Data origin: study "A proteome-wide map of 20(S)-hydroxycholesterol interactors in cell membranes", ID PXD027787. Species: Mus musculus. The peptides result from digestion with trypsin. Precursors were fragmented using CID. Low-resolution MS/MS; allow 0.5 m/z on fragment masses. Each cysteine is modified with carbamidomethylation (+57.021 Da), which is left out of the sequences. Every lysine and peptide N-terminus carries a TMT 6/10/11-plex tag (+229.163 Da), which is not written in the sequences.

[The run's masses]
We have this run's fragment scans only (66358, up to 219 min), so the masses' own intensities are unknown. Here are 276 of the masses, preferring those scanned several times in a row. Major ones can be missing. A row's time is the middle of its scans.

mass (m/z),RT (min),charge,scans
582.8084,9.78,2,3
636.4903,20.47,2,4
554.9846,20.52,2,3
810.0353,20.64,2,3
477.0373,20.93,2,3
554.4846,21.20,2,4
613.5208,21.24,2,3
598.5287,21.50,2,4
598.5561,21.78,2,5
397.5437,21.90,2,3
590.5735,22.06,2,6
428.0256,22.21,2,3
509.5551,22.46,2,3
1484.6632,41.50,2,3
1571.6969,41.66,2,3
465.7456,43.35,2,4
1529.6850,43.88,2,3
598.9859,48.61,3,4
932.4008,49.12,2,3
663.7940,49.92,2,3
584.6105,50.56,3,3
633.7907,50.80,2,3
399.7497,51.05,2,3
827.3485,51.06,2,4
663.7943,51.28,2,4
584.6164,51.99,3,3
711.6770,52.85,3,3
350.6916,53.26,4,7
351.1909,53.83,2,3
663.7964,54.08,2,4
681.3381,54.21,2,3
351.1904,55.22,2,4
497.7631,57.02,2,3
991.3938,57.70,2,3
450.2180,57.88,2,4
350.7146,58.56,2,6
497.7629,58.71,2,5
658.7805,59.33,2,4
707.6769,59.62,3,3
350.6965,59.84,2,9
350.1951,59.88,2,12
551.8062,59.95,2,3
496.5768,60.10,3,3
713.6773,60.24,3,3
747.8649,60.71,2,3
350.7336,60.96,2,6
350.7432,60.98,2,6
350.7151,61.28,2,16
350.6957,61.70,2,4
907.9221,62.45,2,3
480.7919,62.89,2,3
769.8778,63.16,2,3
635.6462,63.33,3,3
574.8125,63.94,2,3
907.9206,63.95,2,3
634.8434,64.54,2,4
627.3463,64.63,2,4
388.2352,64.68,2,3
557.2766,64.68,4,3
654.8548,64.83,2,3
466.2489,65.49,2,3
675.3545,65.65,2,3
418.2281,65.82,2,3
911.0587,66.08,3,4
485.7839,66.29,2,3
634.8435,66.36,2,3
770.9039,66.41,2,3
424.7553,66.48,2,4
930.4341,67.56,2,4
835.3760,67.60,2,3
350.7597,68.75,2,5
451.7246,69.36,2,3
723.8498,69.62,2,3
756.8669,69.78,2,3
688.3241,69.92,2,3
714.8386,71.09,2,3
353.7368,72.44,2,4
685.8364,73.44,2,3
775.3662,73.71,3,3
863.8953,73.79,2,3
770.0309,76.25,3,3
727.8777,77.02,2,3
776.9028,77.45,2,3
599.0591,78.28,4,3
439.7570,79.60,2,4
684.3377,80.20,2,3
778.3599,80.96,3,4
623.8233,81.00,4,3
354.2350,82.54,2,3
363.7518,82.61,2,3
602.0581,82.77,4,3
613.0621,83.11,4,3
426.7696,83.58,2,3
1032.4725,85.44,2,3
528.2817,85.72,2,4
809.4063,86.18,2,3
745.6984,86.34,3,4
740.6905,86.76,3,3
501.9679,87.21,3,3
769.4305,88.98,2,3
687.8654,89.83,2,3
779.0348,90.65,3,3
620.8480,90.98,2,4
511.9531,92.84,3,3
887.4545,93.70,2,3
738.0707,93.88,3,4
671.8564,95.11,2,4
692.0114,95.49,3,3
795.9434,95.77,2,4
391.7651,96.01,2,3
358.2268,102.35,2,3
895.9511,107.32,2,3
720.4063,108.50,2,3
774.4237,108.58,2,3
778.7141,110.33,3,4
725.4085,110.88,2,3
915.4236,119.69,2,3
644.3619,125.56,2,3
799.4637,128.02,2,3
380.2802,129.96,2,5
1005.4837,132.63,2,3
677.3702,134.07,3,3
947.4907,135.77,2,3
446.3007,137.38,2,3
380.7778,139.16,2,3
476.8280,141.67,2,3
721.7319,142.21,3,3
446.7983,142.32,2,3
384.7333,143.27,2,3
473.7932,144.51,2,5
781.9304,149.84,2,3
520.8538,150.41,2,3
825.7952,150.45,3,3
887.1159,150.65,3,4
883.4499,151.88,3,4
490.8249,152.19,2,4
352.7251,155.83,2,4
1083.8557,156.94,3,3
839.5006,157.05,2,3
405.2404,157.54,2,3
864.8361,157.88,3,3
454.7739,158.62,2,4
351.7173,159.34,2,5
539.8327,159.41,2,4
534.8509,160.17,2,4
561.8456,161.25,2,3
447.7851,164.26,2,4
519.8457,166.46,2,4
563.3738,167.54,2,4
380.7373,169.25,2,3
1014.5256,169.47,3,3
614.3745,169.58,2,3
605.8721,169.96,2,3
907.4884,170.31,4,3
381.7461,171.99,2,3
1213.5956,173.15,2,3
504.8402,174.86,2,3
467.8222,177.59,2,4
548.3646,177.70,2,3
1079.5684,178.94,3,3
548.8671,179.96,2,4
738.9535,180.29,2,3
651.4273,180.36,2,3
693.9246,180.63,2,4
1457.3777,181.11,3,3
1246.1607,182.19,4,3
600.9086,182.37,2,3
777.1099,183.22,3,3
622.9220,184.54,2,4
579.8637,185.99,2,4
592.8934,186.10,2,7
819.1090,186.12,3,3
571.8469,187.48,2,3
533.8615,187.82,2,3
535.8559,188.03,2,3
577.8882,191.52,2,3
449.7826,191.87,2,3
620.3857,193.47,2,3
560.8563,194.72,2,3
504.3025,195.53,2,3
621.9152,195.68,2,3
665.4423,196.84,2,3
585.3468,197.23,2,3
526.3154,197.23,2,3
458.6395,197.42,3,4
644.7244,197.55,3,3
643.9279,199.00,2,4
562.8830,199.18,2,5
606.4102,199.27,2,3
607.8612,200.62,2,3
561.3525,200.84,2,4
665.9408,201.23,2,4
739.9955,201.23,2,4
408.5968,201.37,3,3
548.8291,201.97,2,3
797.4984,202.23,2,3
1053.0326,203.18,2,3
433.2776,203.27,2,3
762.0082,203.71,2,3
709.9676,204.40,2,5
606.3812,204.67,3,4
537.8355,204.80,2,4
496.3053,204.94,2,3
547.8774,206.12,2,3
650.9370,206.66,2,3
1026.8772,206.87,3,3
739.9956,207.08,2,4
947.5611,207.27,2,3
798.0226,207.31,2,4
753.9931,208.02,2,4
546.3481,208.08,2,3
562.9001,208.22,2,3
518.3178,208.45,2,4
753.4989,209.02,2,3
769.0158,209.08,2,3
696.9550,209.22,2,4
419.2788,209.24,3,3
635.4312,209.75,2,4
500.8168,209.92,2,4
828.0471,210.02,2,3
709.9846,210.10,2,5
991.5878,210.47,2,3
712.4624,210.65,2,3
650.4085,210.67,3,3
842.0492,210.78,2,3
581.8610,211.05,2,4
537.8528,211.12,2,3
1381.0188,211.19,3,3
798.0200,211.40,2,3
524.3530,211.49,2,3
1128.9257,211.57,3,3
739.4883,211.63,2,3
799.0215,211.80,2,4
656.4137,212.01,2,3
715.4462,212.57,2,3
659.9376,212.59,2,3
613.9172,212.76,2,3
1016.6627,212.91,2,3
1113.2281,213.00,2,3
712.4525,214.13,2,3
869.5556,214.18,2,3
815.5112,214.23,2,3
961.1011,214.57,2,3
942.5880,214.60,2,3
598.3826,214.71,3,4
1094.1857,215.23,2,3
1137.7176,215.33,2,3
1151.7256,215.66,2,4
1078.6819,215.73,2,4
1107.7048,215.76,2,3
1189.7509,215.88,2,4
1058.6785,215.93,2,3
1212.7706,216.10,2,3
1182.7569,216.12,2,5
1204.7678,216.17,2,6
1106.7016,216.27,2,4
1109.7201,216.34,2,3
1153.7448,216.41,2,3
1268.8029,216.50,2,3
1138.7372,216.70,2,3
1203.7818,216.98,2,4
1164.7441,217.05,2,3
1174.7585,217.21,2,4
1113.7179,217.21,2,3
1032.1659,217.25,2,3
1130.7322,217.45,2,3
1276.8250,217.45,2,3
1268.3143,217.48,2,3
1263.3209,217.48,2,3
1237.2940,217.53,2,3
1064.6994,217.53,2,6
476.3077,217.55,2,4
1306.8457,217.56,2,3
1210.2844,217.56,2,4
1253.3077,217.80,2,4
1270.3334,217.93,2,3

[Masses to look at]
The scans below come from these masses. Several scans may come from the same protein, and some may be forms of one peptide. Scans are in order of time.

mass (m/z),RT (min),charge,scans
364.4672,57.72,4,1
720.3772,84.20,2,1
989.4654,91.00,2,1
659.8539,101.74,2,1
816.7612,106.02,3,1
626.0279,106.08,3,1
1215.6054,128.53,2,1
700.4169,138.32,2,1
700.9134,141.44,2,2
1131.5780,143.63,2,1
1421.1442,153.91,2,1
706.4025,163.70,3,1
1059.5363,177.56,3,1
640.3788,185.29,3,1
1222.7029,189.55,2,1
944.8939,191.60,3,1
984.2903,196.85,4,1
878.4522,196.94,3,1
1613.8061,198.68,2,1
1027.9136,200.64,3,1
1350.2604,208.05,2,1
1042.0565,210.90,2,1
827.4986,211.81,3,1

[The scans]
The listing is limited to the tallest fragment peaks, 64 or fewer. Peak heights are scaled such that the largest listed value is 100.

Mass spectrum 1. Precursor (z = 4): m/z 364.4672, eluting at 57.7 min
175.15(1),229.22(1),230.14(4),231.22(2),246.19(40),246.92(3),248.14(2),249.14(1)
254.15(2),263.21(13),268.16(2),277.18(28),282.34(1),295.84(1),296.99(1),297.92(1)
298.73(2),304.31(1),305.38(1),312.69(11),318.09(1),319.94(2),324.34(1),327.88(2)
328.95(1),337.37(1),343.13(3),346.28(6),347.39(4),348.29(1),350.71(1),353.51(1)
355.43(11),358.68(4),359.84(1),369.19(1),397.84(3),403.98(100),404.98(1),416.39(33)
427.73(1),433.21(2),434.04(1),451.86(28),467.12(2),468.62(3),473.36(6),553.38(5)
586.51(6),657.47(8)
Candidates, best first: {"GEHALKDAR": "likely, 65%", "GEHAIKDAR": "long shot, 30%"}
Leucine and isoleucine cannot be told apart here.
Source protein: Keratin, type II cytoskeletal 2 epidermal (KRT2, P35908, Homo sapiens) (or a close relative), a common contaminant
What each peak is (first sequence): 246.19 = y2, 451.86 = y6++, 553.38 = b3, 277.18 = b3++, 312.69 = b4++, 403.98 = b7+++, 416.39 = b2 or y5++

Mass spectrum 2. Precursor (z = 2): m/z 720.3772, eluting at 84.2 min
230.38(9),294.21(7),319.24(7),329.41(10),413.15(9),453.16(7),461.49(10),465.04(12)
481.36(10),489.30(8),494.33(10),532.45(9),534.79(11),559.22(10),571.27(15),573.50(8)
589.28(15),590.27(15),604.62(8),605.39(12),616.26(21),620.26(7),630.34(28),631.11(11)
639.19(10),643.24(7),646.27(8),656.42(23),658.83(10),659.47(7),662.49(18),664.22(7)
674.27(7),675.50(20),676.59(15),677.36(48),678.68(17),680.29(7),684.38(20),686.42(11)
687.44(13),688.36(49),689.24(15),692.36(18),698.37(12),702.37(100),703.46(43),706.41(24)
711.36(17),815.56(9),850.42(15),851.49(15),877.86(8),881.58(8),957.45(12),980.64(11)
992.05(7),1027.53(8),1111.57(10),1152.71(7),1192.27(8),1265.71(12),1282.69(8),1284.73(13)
Candidates, best first: {"VMEYENR[Deamidated]IR": "likely, 80%", "VMEYEN[Deamidated]RIR": "long shot, 15%"}
Too few site-determining ions to place the modification firmly.
Source protein: Calcium uptake protein 1, mitochondrial (Micu1, Q8VCX5)
What each peak is (first sequence): 559.22 = y4, 688.36 = y5, 851.49 = y6, 980.64 = y7, 1111.57 = y8, 329.41 = b1, 589.28 = b3, 881.58 = b5, 1152.71 = b7, 1265.71 = b8, 571.27 = b3-H2O, 711.36 = p-H2O++, 689.24 = y5 13C

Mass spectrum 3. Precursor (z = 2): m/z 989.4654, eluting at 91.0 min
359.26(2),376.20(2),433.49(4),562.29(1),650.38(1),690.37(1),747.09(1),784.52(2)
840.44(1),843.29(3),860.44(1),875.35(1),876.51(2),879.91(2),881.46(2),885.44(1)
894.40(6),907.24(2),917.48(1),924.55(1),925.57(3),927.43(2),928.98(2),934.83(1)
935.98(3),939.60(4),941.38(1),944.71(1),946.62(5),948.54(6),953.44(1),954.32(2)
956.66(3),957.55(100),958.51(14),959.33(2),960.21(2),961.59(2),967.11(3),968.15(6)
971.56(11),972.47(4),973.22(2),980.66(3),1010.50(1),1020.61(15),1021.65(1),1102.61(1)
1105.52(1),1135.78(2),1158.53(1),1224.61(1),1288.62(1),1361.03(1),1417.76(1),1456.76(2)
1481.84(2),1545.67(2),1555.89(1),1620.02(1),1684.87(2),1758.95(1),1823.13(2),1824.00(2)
Candidates, best first: {"EYSSM[Oxidation]DGSWQEGK": "near certain, 99%"}
Source protein: Sphingosine-1-phosphate lyase 1 (Sgpl1, Q8R0X7)
What each peak is: 376.20 = y1, 433.49 = y2, 876.51 = y5, 1020.61 = y7, 1456.76 = y11, 958.51 = b6, 1288.62 = b9, 1545.67 = b11, 946.62 = y6-NH3, 980.66 = p-H2O++, 959.33 = b6 13C, 1021.65 = y7 13C

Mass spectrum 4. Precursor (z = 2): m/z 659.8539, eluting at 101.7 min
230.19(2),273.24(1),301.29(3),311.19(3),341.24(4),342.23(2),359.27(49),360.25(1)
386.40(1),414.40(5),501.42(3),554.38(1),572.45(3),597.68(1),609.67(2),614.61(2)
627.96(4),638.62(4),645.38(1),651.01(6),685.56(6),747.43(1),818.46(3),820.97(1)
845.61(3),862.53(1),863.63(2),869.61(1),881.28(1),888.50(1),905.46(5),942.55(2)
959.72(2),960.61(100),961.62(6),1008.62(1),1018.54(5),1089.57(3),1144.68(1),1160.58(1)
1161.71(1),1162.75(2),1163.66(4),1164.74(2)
Candidates, best first: {"ALSALCDPSR": "near certain, 99%"}
Source protein: Lysosomal dipeptide transporter MFSD1 (Mfsd1, Q9DC37)
What each peak is: 359.27 = y3, 818.46 = y7, 905.46 = y8, 1018.54 = y9, 301.29 = b1, 414.40 = b2, 501.42 = b3, 572.45 = b4, 685.56 = b5, 845.61 = b6, 960.61 = b7, 1144.68 = b9, 341.24 = y3-H2O, 651.01 = p-H2O++, 360.25 = y3 13C, 961.62 = b7 13C

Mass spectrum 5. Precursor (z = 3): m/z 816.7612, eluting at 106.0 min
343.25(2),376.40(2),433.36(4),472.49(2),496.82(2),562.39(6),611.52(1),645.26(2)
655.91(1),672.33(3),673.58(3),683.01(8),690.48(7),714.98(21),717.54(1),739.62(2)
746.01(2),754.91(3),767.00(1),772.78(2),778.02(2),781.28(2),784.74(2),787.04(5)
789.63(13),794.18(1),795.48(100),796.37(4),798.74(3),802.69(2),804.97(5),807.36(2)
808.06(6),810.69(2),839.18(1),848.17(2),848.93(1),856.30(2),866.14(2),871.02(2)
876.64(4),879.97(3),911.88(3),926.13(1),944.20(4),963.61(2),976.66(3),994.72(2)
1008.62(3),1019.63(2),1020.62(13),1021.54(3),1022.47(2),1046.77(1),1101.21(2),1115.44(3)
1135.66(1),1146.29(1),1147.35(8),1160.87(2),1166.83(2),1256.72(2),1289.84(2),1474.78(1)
Against scan 3, this peptide measures about 470.35 Da heavier. The peaks in common include that scan's y1, y2, y5 and y7.
Candidates, best first: {"LKEYSSM[Oxidation]DGSWQEGK": "near certain, 99%"}
Source protein: Sphingosine-1-phosphate lyase 1 (Sgpl1, Q8R0X7)
What each peak is: 376.40 = y1, 433.36 = y2, 562.39 = y3, 690.48 = y4, 876.64 = y5, 1020.62 = y7, 1135.66 = y8, 714.98 = b8++, 787.04 = b10++, 879.97 = b11++, 944.20 = b12++, 1008.62 = b13++, 866.14 = y13-H2O++, 778.02 = b10-H2O++, 871.02 = b11-H2O++, 1021.54 = y7 13C

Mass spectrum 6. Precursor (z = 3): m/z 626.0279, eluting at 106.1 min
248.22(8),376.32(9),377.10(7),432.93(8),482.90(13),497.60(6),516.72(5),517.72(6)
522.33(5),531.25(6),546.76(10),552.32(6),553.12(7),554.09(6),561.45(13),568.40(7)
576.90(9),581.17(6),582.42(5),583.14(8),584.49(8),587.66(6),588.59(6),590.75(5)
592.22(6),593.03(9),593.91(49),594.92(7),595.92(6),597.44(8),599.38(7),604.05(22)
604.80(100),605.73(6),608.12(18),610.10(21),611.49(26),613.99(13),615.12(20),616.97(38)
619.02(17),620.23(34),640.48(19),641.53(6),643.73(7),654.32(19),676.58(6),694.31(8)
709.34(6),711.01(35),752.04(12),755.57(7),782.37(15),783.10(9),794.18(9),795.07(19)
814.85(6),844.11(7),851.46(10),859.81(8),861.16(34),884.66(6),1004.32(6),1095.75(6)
Candidates, best first: {"KNYQEDAIPALR": "near certain, 99%"}
Source protein: Phosphatidylinositol N-acetylglucosaminyltransferase subunit P (Pigp, Q9JHG1)
What each peak is: 640.48 = y6, 755.57 = y7, 884.66 = y8, 432.93 = b3++, 561.45 = b5++, 619.02 = b6++, 654.32 = b7++, 711.01 = b8++, 795.07 = b10++, 851.46 = b11++, 610.10 = b6-H2O++, 620.23 = p-H2O+++, 641.53 = y6 13C

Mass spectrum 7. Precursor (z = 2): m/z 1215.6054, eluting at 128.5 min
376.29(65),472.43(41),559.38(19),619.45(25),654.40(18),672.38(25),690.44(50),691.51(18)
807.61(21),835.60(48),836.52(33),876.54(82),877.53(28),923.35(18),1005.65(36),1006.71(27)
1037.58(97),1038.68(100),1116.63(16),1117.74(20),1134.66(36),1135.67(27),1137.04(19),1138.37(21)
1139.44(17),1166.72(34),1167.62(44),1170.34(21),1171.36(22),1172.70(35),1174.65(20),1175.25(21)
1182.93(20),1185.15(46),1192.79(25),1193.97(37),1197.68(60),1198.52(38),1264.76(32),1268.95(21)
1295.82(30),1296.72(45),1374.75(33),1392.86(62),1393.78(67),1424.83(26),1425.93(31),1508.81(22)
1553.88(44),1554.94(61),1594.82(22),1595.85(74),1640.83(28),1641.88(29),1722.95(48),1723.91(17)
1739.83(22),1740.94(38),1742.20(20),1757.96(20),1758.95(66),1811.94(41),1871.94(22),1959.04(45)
Candidates, best first: {"LESLYSDEEEESVAGADK with an M+1 precursor": "near certain, 99%"}
Source protein: Solute carrier family 12 member 4 (Slc12a4, Q9JIS8)
What each peak is: 376.29 = y1, 619.45 = y4, 690.44 = y5, 876.54 = y7, 1005.65 = y8, 1134.66 = y9, 1392.86 = y11, 1594.82 = y13, 1757.96 = y14, 472.43 = b2, 559.38 = b3, 835.60 = b5, 1037.58 = b7, 1166.72 = b8, 1295.82 = b9, 1424.83 = b10, 1553.88 = b11, 1640.83 = b12, 1116.63 = y9-H2O, 1117.74 = y9-NH3, 654.40 = b4-H2O, 807.61 = a5, 672.38 = b4 or y5-H2O, 1739.83 = b13 or y14-H2O, 691.51 = y5 13C, 836.52 = b5 13C, 877.53 = y7 13C, 1006.71 = y8 13C, 1135.67 = y9 13C, 1393.78 = y11 13C, 1641.88 = b12 13C

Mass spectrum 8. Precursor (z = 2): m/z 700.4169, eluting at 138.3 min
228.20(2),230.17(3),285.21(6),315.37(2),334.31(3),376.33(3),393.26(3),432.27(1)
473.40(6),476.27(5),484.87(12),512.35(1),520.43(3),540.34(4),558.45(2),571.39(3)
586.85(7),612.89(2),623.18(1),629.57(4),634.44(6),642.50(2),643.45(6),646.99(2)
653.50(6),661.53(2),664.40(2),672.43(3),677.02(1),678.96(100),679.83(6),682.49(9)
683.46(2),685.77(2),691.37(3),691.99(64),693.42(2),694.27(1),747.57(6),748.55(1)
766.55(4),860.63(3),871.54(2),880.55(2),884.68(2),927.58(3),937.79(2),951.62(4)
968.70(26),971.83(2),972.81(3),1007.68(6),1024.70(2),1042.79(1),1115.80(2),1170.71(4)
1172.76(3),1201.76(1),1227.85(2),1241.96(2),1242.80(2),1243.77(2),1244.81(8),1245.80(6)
Candidates, best first: {"YFILNGSK": "very likely, 90%"}
Source protein: Complex I assembly factor ACAD9, mitochondrial (Acad9, Q8JZN5)
What each peak is: 376.33 = y1, 520.43 = y3, 634.44 = y4, 747.57 = y5, 860.63 = y6, 393.26 = b1, 540.34 = b2, 653.50 = b3, 766.55 = b4, 880.55 = b5, 1024.70 = b7

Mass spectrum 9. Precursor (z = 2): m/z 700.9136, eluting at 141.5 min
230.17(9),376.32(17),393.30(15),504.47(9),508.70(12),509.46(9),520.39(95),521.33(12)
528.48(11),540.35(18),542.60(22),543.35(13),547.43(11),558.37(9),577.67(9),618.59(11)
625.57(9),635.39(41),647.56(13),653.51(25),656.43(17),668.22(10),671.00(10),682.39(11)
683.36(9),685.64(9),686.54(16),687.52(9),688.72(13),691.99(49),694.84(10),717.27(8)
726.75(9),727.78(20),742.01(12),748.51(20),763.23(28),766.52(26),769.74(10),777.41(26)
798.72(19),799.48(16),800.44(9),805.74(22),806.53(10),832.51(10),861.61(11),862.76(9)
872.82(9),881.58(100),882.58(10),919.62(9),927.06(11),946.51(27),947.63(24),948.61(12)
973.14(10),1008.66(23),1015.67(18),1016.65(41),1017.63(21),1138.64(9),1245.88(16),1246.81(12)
Relative to scan 8, this peptide measures about 0.99 Da heavier. Recurring here: scan 8's b1, b2, b3, b4, y1 and y3.
Candidates, best first: {"YFILN[Deamidated]GSK": "near certain, 99%"}
Source protein: Complex I assembly factor ACAD9, mitochondrial (Acad9, Q8JZN5)
What each peak is: 376.32 = y1, 520.39 = y3, 635.39 = y4, 748.51 = y5, 861.61 = y6, 1008.66 = y7, 393.30 = b1, 540.35 = b2, 653.51 = b3, 766.52 = b4, 881.58 = b5, 691.99 = p-H2O++, 521.33 = y3 13C, 882.58 = b5 13C

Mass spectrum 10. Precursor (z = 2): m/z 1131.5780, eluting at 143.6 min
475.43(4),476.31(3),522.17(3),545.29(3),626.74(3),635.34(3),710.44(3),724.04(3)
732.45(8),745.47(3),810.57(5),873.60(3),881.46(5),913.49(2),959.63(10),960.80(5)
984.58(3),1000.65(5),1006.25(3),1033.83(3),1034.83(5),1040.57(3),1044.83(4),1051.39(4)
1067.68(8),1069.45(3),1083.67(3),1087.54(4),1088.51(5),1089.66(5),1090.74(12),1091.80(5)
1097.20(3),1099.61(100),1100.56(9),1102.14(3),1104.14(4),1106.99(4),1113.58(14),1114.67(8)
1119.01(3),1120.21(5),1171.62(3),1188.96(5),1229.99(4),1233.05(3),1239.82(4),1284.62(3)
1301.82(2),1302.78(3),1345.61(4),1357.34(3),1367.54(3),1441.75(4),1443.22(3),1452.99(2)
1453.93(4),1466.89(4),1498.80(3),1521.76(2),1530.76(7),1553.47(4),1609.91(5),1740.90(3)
Candidates, best first: {"YM[Oxidation]IGVTYGGDNIPLSPYR with an M+1 precursor": "likely, 65%"}
Source protein: Filamin-B (Flnb, Q80X90), if the peptide is right
What each peak is: 732.45 = y6, 959.63 = y8, 710.44 = b4, 1302.78 = b10, 1171.62 = y11-NH3, 1284.62 = b10-H2O, 1609.91 = b13-NH3, 1113.58 = y10-H2O or b8-NH3, 960.80 = y8 13C

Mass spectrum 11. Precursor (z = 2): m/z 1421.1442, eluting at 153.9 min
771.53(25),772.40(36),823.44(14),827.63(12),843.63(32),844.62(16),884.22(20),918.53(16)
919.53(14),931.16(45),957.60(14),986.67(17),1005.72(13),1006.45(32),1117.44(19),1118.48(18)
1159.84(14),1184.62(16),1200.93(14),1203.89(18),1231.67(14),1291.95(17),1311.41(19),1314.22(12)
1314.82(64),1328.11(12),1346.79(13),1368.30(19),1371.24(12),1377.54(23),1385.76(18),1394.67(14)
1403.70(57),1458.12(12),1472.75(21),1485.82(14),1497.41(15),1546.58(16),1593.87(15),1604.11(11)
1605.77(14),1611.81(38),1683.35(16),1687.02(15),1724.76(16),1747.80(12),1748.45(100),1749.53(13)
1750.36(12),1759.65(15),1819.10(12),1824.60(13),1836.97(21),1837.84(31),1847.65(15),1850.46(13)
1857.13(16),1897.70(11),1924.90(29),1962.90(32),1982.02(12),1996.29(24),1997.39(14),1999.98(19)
Candidates, best first: {"FSFCFSPEPEAEAQAAAGPGPCER": "very likely, 90%"}
Source protein: Sequestosome-1 (Sqstm1, Q64337)
What each peak is: 772.40 = y7, 843.63 = y8, 1184.62 = y12, 1836.97 = y18, 771.53 = b4, 918.53 = b5, 1005.72 = b6, 1231.67 = b8, 1857.13 = b14, 1593.87 = y16-NH3, 1982.02 = b16-NH3, 844.62 = y8 13C

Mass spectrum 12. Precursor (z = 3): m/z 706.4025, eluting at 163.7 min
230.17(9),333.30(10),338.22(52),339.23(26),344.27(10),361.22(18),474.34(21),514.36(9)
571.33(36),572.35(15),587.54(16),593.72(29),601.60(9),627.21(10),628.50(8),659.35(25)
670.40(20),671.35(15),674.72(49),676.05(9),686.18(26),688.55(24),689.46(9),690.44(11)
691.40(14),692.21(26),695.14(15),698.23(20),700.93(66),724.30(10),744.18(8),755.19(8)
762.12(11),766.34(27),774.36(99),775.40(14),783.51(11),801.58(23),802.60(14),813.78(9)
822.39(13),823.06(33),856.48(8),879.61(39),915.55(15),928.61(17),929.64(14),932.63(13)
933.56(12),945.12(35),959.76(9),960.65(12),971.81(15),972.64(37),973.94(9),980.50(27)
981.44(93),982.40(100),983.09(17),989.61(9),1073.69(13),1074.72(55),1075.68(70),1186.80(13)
Candidates, best first: no confident match

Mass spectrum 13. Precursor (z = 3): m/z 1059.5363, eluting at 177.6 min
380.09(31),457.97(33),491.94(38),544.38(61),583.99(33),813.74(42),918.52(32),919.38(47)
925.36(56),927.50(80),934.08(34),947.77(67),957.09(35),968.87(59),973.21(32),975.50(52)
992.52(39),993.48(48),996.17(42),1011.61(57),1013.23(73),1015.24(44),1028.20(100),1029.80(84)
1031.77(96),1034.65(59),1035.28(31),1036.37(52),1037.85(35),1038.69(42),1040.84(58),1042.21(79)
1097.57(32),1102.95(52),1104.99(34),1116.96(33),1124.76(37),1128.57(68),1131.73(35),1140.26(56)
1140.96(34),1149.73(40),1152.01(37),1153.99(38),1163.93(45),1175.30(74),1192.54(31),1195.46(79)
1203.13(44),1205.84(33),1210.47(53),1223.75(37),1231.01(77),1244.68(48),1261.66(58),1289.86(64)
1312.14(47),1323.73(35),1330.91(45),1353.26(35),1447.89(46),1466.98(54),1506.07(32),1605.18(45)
Candidates, best first: unassigned

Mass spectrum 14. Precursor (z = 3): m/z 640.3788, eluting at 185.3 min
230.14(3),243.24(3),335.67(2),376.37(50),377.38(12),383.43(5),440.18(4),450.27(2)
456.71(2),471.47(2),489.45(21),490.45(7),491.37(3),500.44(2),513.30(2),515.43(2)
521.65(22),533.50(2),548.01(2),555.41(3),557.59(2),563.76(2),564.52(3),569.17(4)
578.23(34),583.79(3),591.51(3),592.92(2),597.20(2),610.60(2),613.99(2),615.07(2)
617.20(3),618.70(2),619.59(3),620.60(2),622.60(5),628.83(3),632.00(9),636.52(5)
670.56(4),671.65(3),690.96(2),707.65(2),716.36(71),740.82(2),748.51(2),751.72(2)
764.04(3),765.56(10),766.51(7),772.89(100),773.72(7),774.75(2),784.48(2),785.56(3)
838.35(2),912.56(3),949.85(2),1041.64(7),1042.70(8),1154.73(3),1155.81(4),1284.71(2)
Candidates, best first: {"VDLLNQEIEFLK": "near certain, 99%"}
Source protein: Keratin, type II cytoskeletal 2 epidermal (KRT2, P35908, Homo sapiens) (or a close relative), a common contaminant
What each peak is: 376.37 = y1, 489.45 = y2, 636.52 = y3, 765.56 = y4, 383.43 = y4++, 670.56 = b4, 784.48 = b5, 912.56 = b6, 1041.64 = b7, 521.65 = b7++, 1154.73 = b8, 578.23 = b8++, 716.36 = b10++, 772.89 = b11++, 748.51 = y4-NH3, 377.38 = y1 13C, 490.45 = y2 13C

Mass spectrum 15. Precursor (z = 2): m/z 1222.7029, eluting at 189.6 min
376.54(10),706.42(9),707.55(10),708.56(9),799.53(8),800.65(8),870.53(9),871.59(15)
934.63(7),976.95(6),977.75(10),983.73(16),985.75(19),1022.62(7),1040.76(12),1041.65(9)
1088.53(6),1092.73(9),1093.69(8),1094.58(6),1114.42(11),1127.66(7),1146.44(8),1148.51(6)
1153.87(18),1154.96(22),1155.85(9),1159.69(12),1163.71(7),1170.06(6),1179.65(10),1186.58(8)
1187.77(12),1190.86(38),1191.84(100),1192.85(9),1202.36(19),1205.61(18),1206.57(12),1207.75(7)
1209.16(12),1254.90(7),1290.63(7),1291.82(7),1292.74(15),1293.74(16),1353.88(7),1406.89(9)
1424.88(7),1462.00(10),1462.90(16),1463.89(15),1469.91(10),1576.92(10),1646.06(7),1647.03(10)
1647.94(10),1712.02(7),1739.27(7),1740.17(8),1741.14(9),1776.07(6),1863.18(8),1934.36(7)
Candidates, best first: {"IGIASQALGIAQASLDCAVK": "near certain, 99%"}
Source protein: Short-chain specific acyl-CoA dehydrogenase, mitochondrial (Acads, Q07417)
What each peak is: 376.54 = y1, 706.42 = y4, 934.63 = y6, 1092.73 = y8, 1462.00 = y12, 1646.06 = y14, 799.53 = b6, 870.53 = b7, 983.73 = b8, 1040.76 = b9, 1153.87 = b10, 1739.27 = b16, 1022.62 = b9-H2O, 1406.89 = b13-NH3, 1041.65 = b9 13C, 1740.17 = b16 13C

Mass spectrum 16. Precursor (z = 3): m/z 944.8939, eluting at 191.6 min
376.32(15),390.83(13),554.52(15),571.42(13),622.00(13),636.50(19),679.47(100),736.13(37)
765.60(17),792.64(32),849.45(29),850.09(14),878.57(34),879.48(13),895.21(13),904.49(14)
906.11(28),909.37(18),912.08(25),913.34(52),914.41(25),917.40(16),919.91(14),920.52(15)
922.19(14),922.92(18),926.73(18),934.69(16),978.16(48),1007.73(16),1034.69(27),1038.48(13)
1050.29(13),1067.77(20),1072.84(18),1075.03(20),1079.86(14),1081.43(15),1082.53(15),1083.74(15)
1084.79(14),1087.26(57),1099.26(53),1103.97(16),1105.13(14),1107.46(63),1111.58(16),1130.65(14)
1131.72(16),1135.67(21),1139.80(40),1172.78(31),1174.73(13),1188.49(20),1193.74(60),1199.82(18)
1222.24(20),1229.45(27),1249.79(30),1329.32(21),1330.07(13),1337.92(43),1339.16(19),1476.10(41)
Against scan 14, this peptide measures about 913.55 Da heavier. Recurring here: that scan's y1, y3 and y4. Shifted by that mass, divided by the ion's charge: scan 14's b7++ to 978.16 (b13++ here), b8++ to 1034.69 (b14++ here), b10++ to 1172.78 (b16++ here), b11++ to 1229.45 (b17++ here).
Candidates, best first: {"VELQSKVDLLNQEIEFLK": "near certain, 99%"}
Source protein: Keratin, type II cytoskeletal 2 epidermal (KRT2, P35908, Homo sapiens) (or a close relative), a common contaminant
What each peak is: 376.32 = y1, 636.50 = y3, 765.60 = y4, 878.57 = y5, 1007.73 = y6, 1135.67 = y7, 1249.79 = y8, 1476.10 = y10, 1067.77 = y14++, 1131.72 = y15++, 1188.49 = y16++, 571.42 = b3, 622.00 = b7++, 679.47 = b8++, 736.13 = b9++, 849.45 = b11++, 913.34 = b12++, 978.16 = b13++, 1034.69 = b14++, 1099.26 = b15++, 1172.78 = b16++, 1229.45 = b17++, 792.64 = b10++ or y16+++, 879.48 = y5 13C

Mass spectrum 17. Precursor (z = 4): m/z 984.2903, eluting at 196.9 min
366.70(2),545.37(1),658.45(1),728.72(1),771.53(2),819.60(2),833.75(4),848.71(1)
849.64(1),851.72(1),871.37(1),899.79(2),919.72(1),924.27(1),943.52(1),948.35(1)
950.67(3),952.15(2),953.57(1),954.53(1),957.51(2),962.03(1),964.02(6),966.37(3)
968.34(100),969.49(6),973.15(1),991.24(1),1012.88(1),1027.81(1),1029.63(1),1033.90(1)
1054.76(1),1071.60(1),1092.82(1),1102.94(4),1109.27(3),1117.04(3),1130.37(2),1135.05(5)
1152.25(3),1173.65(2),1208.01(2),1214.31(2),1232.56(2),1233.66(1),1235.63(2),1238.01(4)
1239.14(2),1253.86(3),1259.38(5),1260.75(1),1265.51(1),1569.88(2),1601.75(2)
Candidates, best first: {"WELLQQM[Oxidation]NVGTRPIN[Deamidated]LEPIFQGYIDSLKR": "toss-up, 45%", "WELLQQM[Oxidation]N[Deamidated]VGTRPINLEPIFQGYIDSLKR": "long shot, 20%", "WELLQQM[Oxidation]NVGTRPINLEPIFQGYIDSLKR with an M+1 precursor": "long shot, 10%", "WELLQQM[Oxidation]NVGTRPINLEPIFQ[Deamidated]GYIDSLKR": "long shot, 5%"}
Source protein: Keratin, type II cytoskeletal 2 epidermal (KRT2, P35908, Homo sapiens) (or a close relative), a common contaminant, if the peptide is right
What each peak is (first sequence): 366.70 = y4++, 833.75 = y12++, 1117.04 = y17++, 1135.05 = b17++

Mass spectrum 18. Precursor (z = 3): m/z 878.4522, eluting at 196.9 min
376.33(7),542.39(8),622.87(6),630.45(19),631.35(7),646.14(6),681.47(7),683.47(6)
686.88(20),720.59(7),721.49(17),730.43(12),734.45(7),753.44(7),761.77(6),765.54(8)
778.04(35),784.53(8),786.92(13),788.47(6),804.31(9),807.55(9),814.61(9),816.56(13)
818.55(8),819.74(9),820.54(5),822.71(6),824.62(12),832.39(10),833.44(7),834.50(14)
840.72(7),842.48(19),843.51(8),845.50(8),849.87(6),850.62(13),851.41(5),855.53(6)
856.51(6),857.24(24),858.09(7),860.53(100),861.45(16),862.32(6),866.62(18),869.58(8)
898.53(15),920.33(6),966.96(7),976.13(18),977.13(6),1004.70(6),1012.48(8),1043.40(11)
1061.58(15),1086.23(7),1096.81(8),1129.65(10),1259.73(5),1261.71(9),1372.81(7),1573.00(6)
Candidates, best first: {"YLDLFTNYISLYNTCM[Oxidation]K": "very likely, 90%"}
Source protein: ER lumen protein-retaining receptor 1 (Kdelr1, Q99JH8)
What each peak is: 376.33 = y1, 683.47 = y3, 784.53 = y4, 898.53 = y5, 1061.58 = y6, 1261.71 = y8, 734.45 = b4, 1096.81 = b7, 1259.73 = b8, 630.45 = b8++, 1372.81 = b9, 686.88 = b9++, 730.43 = b10++, 1573.00 = b11, 786.92 = b11++, 976.13 = b14++, 1129.65 = b16++, 721.49 = b10-H2O++, 778.04 = b11-H2O++

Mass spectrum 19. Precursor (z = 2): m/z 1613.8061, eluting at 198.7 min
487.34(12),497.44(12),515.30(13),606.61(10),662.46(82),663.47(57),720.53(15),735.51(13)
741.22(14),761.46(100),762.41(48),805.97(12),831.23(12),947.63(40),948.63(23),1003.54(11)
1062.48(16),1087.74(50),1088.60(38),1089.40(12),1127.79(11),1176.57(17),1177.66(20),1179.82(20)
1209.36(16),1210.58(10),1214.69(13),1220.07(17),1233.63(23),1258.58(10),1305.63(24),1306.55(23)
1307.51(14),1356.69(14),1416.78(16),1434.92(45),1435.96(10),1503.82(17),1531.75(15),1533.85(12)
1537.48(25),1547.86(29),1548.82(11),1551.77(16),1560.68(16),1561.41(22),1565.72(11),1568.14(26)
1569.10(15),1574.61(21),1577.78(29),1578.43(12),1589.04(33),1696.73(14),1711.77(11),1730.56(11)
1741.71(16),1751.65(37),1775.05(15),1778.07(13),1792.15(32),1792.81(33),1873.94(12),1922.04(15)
Candidates, best first: {"ITAFVPNDGCLNFIEENDEVLVAGFGR with an M+1 precursor": "likely, 75%", "ITAFVPNDGCLNFIEEN[Deamidated]DEVLVAGFGR": "long shot, 10%", "ITAFVPN[Deamidated]DGCLNFIEENDEVLVAGFGR": "long shot, 10%"}
The extra dalton could be deamidation or an isotope peak.
Source protein: Small ribosomal subunit protein uS12 (Rps23, P62267)
What each peak is (first sequence): 606.61 = y6, 947.63 = y9, 1062.48 = y10, 1176.57 = y11, 1305.63 = y12, 1434.92 = y13, 1547.86 = y14, 1922.04 = y17, 515.30 = b3, 662.46 = b4, 761.46 = b5, 1087.74 = b8, 1531.75 = b12, 1792.15 = b14, 1416.78 = y13-H2O, 497.44 = b3-H2O, 1775.05 = b14-NH3, 487.34 = a3, 1503.82 = a12, 1127.79 = b9-NH3 or y20++, 762.41 = b5 13C, 948.63 = y9 13C, 1088.60 = b8 13C, 1306.55 = y12 13C, 1435.96 = y13 13C, 1548.82 = y14 13C

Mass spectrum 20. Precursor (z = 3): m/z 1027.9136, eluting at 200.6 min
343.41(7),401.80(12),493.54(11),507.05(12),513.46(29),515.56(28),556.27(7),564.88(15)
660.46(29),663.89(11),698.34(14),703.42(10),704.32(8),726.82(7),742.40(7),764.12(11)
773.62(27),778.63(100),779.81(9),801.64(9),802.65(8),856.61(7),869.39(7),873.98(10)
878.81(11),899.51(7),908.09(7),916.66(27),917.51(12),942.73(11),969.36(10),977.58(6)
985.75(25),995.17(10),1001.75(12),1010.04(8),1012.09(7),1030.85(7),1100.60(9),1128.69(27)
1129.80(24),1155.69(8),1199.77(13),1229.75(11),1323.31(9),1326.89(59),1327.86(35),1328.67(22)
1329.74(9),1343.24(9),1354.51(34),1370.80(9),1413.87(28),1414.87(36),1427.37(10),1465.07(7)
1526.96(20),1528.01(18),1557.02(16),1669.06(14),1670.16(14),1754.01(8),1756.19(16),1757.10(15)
Candidates, best first: {"LTGSDVNLVAENLLSPEDIVLFHK": "near certain, 99%"}
Source protein: Low-density lipoprotein receptor (Ldlr, P35951)
What each peak is: 513.46 = y2, 660.46 = y3, 773.62 = y4, 985.75 = y6, 493.54 = y6++, 1229.75 = y8, 1326.89 = y9, 663.89 = y9++, 1413.87 = y10, 1526.96 = y11, 764.12 = y11++, 1754.01 = y13, 977.58 = y15++, 343.41 = b1, 703.42 = b5, 401.80 = b6++, 916.66 = b7, 515.56 = b8++, 1128.69 = b9, 564.88 = b9++, 1199.77 = b10, 778.63 = b13++, 1669.06 = b14, 1756.19 = b15, 878.81 = b15++, 899.51 = b7-NH3, 1414.87 = a12, 917.51 = b7 13C, 1129.80 = b9 13C, 1327.86 = y9 13C, 1528.01 = y11 13C, 1670.16 = b14 13C, 1757.10 = b15 13C

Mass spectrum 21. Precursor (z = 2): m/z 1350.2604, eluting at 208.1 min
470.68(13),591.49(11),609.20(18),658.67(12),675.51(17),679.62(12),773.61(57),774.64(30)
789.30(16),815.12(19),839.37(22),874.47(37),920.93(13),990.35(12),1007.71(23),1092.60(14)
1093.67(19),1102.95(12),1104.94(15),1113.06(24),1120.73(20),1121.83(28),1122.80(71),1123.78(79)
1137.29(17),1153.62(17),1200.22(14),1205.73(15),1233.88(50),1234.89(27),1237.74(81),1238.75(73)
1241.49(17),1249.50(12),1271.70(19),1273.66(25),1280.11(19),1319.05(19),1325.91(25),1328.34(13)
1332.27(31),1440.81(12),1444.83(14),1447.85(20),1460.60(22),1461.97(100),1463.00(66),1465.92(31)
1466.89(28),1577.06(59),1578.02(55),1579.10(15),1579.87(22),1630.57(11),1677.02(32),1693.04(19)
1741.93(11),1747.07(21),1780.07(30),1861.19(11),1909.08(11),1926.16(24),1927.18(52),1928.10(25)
Candidates, best first: {"AKDFSLILDDVAITELSFSR with an M+1 precursor": "near certain, 99%"}
Source protein: Prohibitin-2 (Phb2, O35129)
What each peak is: 1122.80 = y10, 1237.74 = y11, 1465.92 = y13, 1926.16 = y17, 658.67 = b2, 773.61 = b3, 1007.71 = b5, 1120.73 = b6, 1233.88 = b7, 1461.97 = b9, 1577.06 = b10, 789.30 = b10++, 1747.07 = b12, 591.49 = y5-H2O, 1447.85 = y13-H2O, 1909.08 = y17-NH3, 1444.83 = b9-NH3, 1319.05 = a8, 774.64 = b3 13C, 1234.89 = b7 13C, 1238.75 = y11 13C, 1463.00 = b9 13C, 1466.89 = y13 13C, 1578.02 = b10 13C

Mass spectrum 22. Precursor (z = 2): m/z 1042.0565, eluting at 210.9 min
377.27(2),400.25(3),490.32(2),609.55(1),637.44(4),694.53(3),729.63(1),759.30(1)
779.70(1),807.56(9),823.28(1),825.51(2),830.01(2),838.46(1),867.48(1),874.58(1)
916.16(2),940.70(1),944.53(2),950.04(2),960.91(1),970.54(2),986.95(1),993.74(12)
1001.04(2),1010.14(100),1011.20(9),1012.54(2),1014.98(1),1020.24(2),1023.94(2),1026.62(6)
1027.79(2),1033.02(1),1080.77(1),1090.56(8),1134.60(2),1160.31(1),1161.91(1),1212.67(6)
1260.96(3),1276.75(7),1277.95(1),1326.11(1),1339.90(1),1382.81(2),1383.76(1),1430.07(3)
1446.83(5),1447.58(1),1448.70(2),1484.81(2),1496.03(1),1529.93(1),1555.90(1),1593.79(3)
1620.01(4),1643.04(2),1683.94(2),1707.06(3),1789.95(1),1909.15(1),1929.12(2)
Candidates, best first: {"FLFGIWPAVM[Oxidation]FEPQR": "near certain, 99%"}
Source protein: Alkaline ceramidase 3 (Acer3, Q9D099)
What each peak is: 400.25 = y3, 1276.75 = y10, 1446.83 = y12, 1593.79 = y13, 1707.06 = y14, 490.32 = b2, 637.44 = b3, 694.53 = b4, 807.56 = b5, 993.74 = b6, 1260.96 = b9

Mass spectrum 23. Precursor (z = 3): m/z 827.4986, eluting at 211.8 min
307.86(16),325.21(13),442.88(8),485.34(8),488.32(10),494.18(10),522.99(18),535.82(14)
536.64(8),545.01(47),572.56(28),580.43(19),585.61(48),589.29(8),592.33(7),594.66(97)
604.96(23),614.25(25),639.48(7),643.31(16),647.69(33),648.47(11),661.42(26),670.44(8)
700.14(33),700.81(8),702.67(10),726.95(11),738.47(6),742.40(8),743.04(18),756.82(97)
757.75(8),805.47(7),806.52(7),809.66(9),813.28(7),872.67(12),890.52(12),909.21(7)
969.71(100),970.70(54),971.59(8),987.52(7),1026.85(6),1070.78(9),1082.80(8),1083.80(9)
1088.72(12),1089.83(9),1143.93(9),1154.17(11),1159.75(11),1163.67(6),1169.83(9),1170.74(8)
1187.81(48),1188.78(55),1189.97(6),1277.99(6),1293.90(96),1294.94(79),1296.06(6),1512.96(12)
Candidates, best first: {"LRDPYITVPNLPGILTSLIR": "near certain, 99%"}
Source protein: Sugar transporter SWEET1 (Slc50a1, Q9CXK4)
What each peak is: 488.32 = y4, 702.67 = y6, 872.67 = y8, 969.71 = y9, 1082.80 = y10, 1293.90 = y12, 647.69 = y12++, 307.86 = b3++, 1088.72 = b7, 545.01 = b7++, 1187.81 = b8, 594.66 = b8++, 643.31 = b9++, 700.14 = b10++, 756.82 = b11++, 1154.17 = b19++, 738.47 = y14-H2O++, 1070.78 = b7-H2O, 1169.83 = b8-H2O, 1159.75 = a8, 485.34 = y9++ or b6-H2O++, 970.70 = y9 13C, 1089.83 = b7 13C, 1294.94 = y12 13C

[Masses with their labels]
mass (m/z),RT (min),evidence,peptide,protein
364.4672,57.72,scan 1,GEHALKDAR (I or L uncertain),"KRT2 of Homo sapiens (or a close relative), a contaminant"
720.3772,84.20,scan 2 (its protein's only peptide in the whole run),VMEYENR[Deamidated]IR (site uncertain),Micu1 (rests on one peptide)
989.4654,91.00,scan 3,EYSSM[Oxidation]DGSWQEGK,Sgpl1
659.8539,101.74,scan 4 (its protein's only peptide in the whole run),ALSALCDPSR,Mfsd1 (rests on one peptide)
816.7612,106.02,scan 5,LKEYSSM[Oxidation]DGSWQEGK,Sgpl1
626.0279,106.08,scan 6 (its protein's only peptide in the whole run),KNYQEDAIPALR,Pigp (rests on one peptide)
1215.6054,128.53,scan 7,LESLYSDEEEESVAGADK with an M+1 precursor,Slc12a4
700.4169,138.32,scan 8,YFILNGSK,Acad9
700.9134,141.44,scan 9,YFILN[Deamidated]GSK,Acad9
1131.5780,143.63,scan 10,YM[Oxidation]IGVTYGGDNIPLSPYR with an M+1 precursor (uncertain),"Flnb, if the peptide is right"
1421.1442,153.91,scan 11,FSFCFSPEPEAEAQAAAGPGPCER,Sqstm1
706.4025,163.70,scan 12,unlabelled,-
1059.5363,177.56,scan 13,unlabelled,-
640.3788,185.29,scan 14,VDLLNQEIEFLK,"KRT2 of Homo sapiens (or a close relative), a contaminant"
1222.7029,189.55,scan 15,IGIASQALGIAQASLDCAVK,Acads
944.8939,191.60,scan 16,VELQSKVDLLNQEIEFLK,"KRT2 of Homo sapiens (or a close relative), a contaminant"
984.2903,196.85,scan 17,WELLQQM[Oxidation]NVGTRPIN[Deamidated]LEPIFQGYIDSLKR (only a guess),"KRT2 of Homo sapiens (or a close relative), a contaminant, if the peptide is right"
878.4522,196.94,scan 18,YLDLFTNYISLYNTCM[Oxidation]K,Kdelr1
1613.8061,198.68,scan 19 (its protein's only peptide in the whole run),ITAFVPNDGCLNFIEENDEVLVAGFGR with an M+1 precursor (uncertain),Rps23 (rests on one peptide)
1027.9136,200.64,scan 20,LTGSDVNLVAENLLSPEDIVLFHK,Ldlr
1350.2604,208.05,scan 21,AKDFSLILDDVAITELSFSR with an M+1 precursor,Phb2
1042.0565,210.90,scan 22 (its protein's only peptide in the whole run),FLFGIWPAVM[Oxidation]FEPQR,Acer3 (rests on one peptide)
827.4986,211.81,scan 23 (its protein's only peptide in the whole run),LRDPYITVPNLPGILTSLIR,Slc50a1 (rests on one peptide)

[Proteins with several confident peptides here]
- Scans 1, 14 and 16: 3 peptides of Keratin, type II cytoskeletal 2 epidermal (KRT2, P35908, Homo sapiens), a common contaminant. These scans cover residues 297-314 and 431-439 of its 639 residues. Scan 17 may belong here too.
- Scans 3 and 5: 2 peptides of Sphingosine-1-phosphate lyase 1 (Sgpl1, Q8R0X7). These scans cover residues 130-144 of its 568 residues.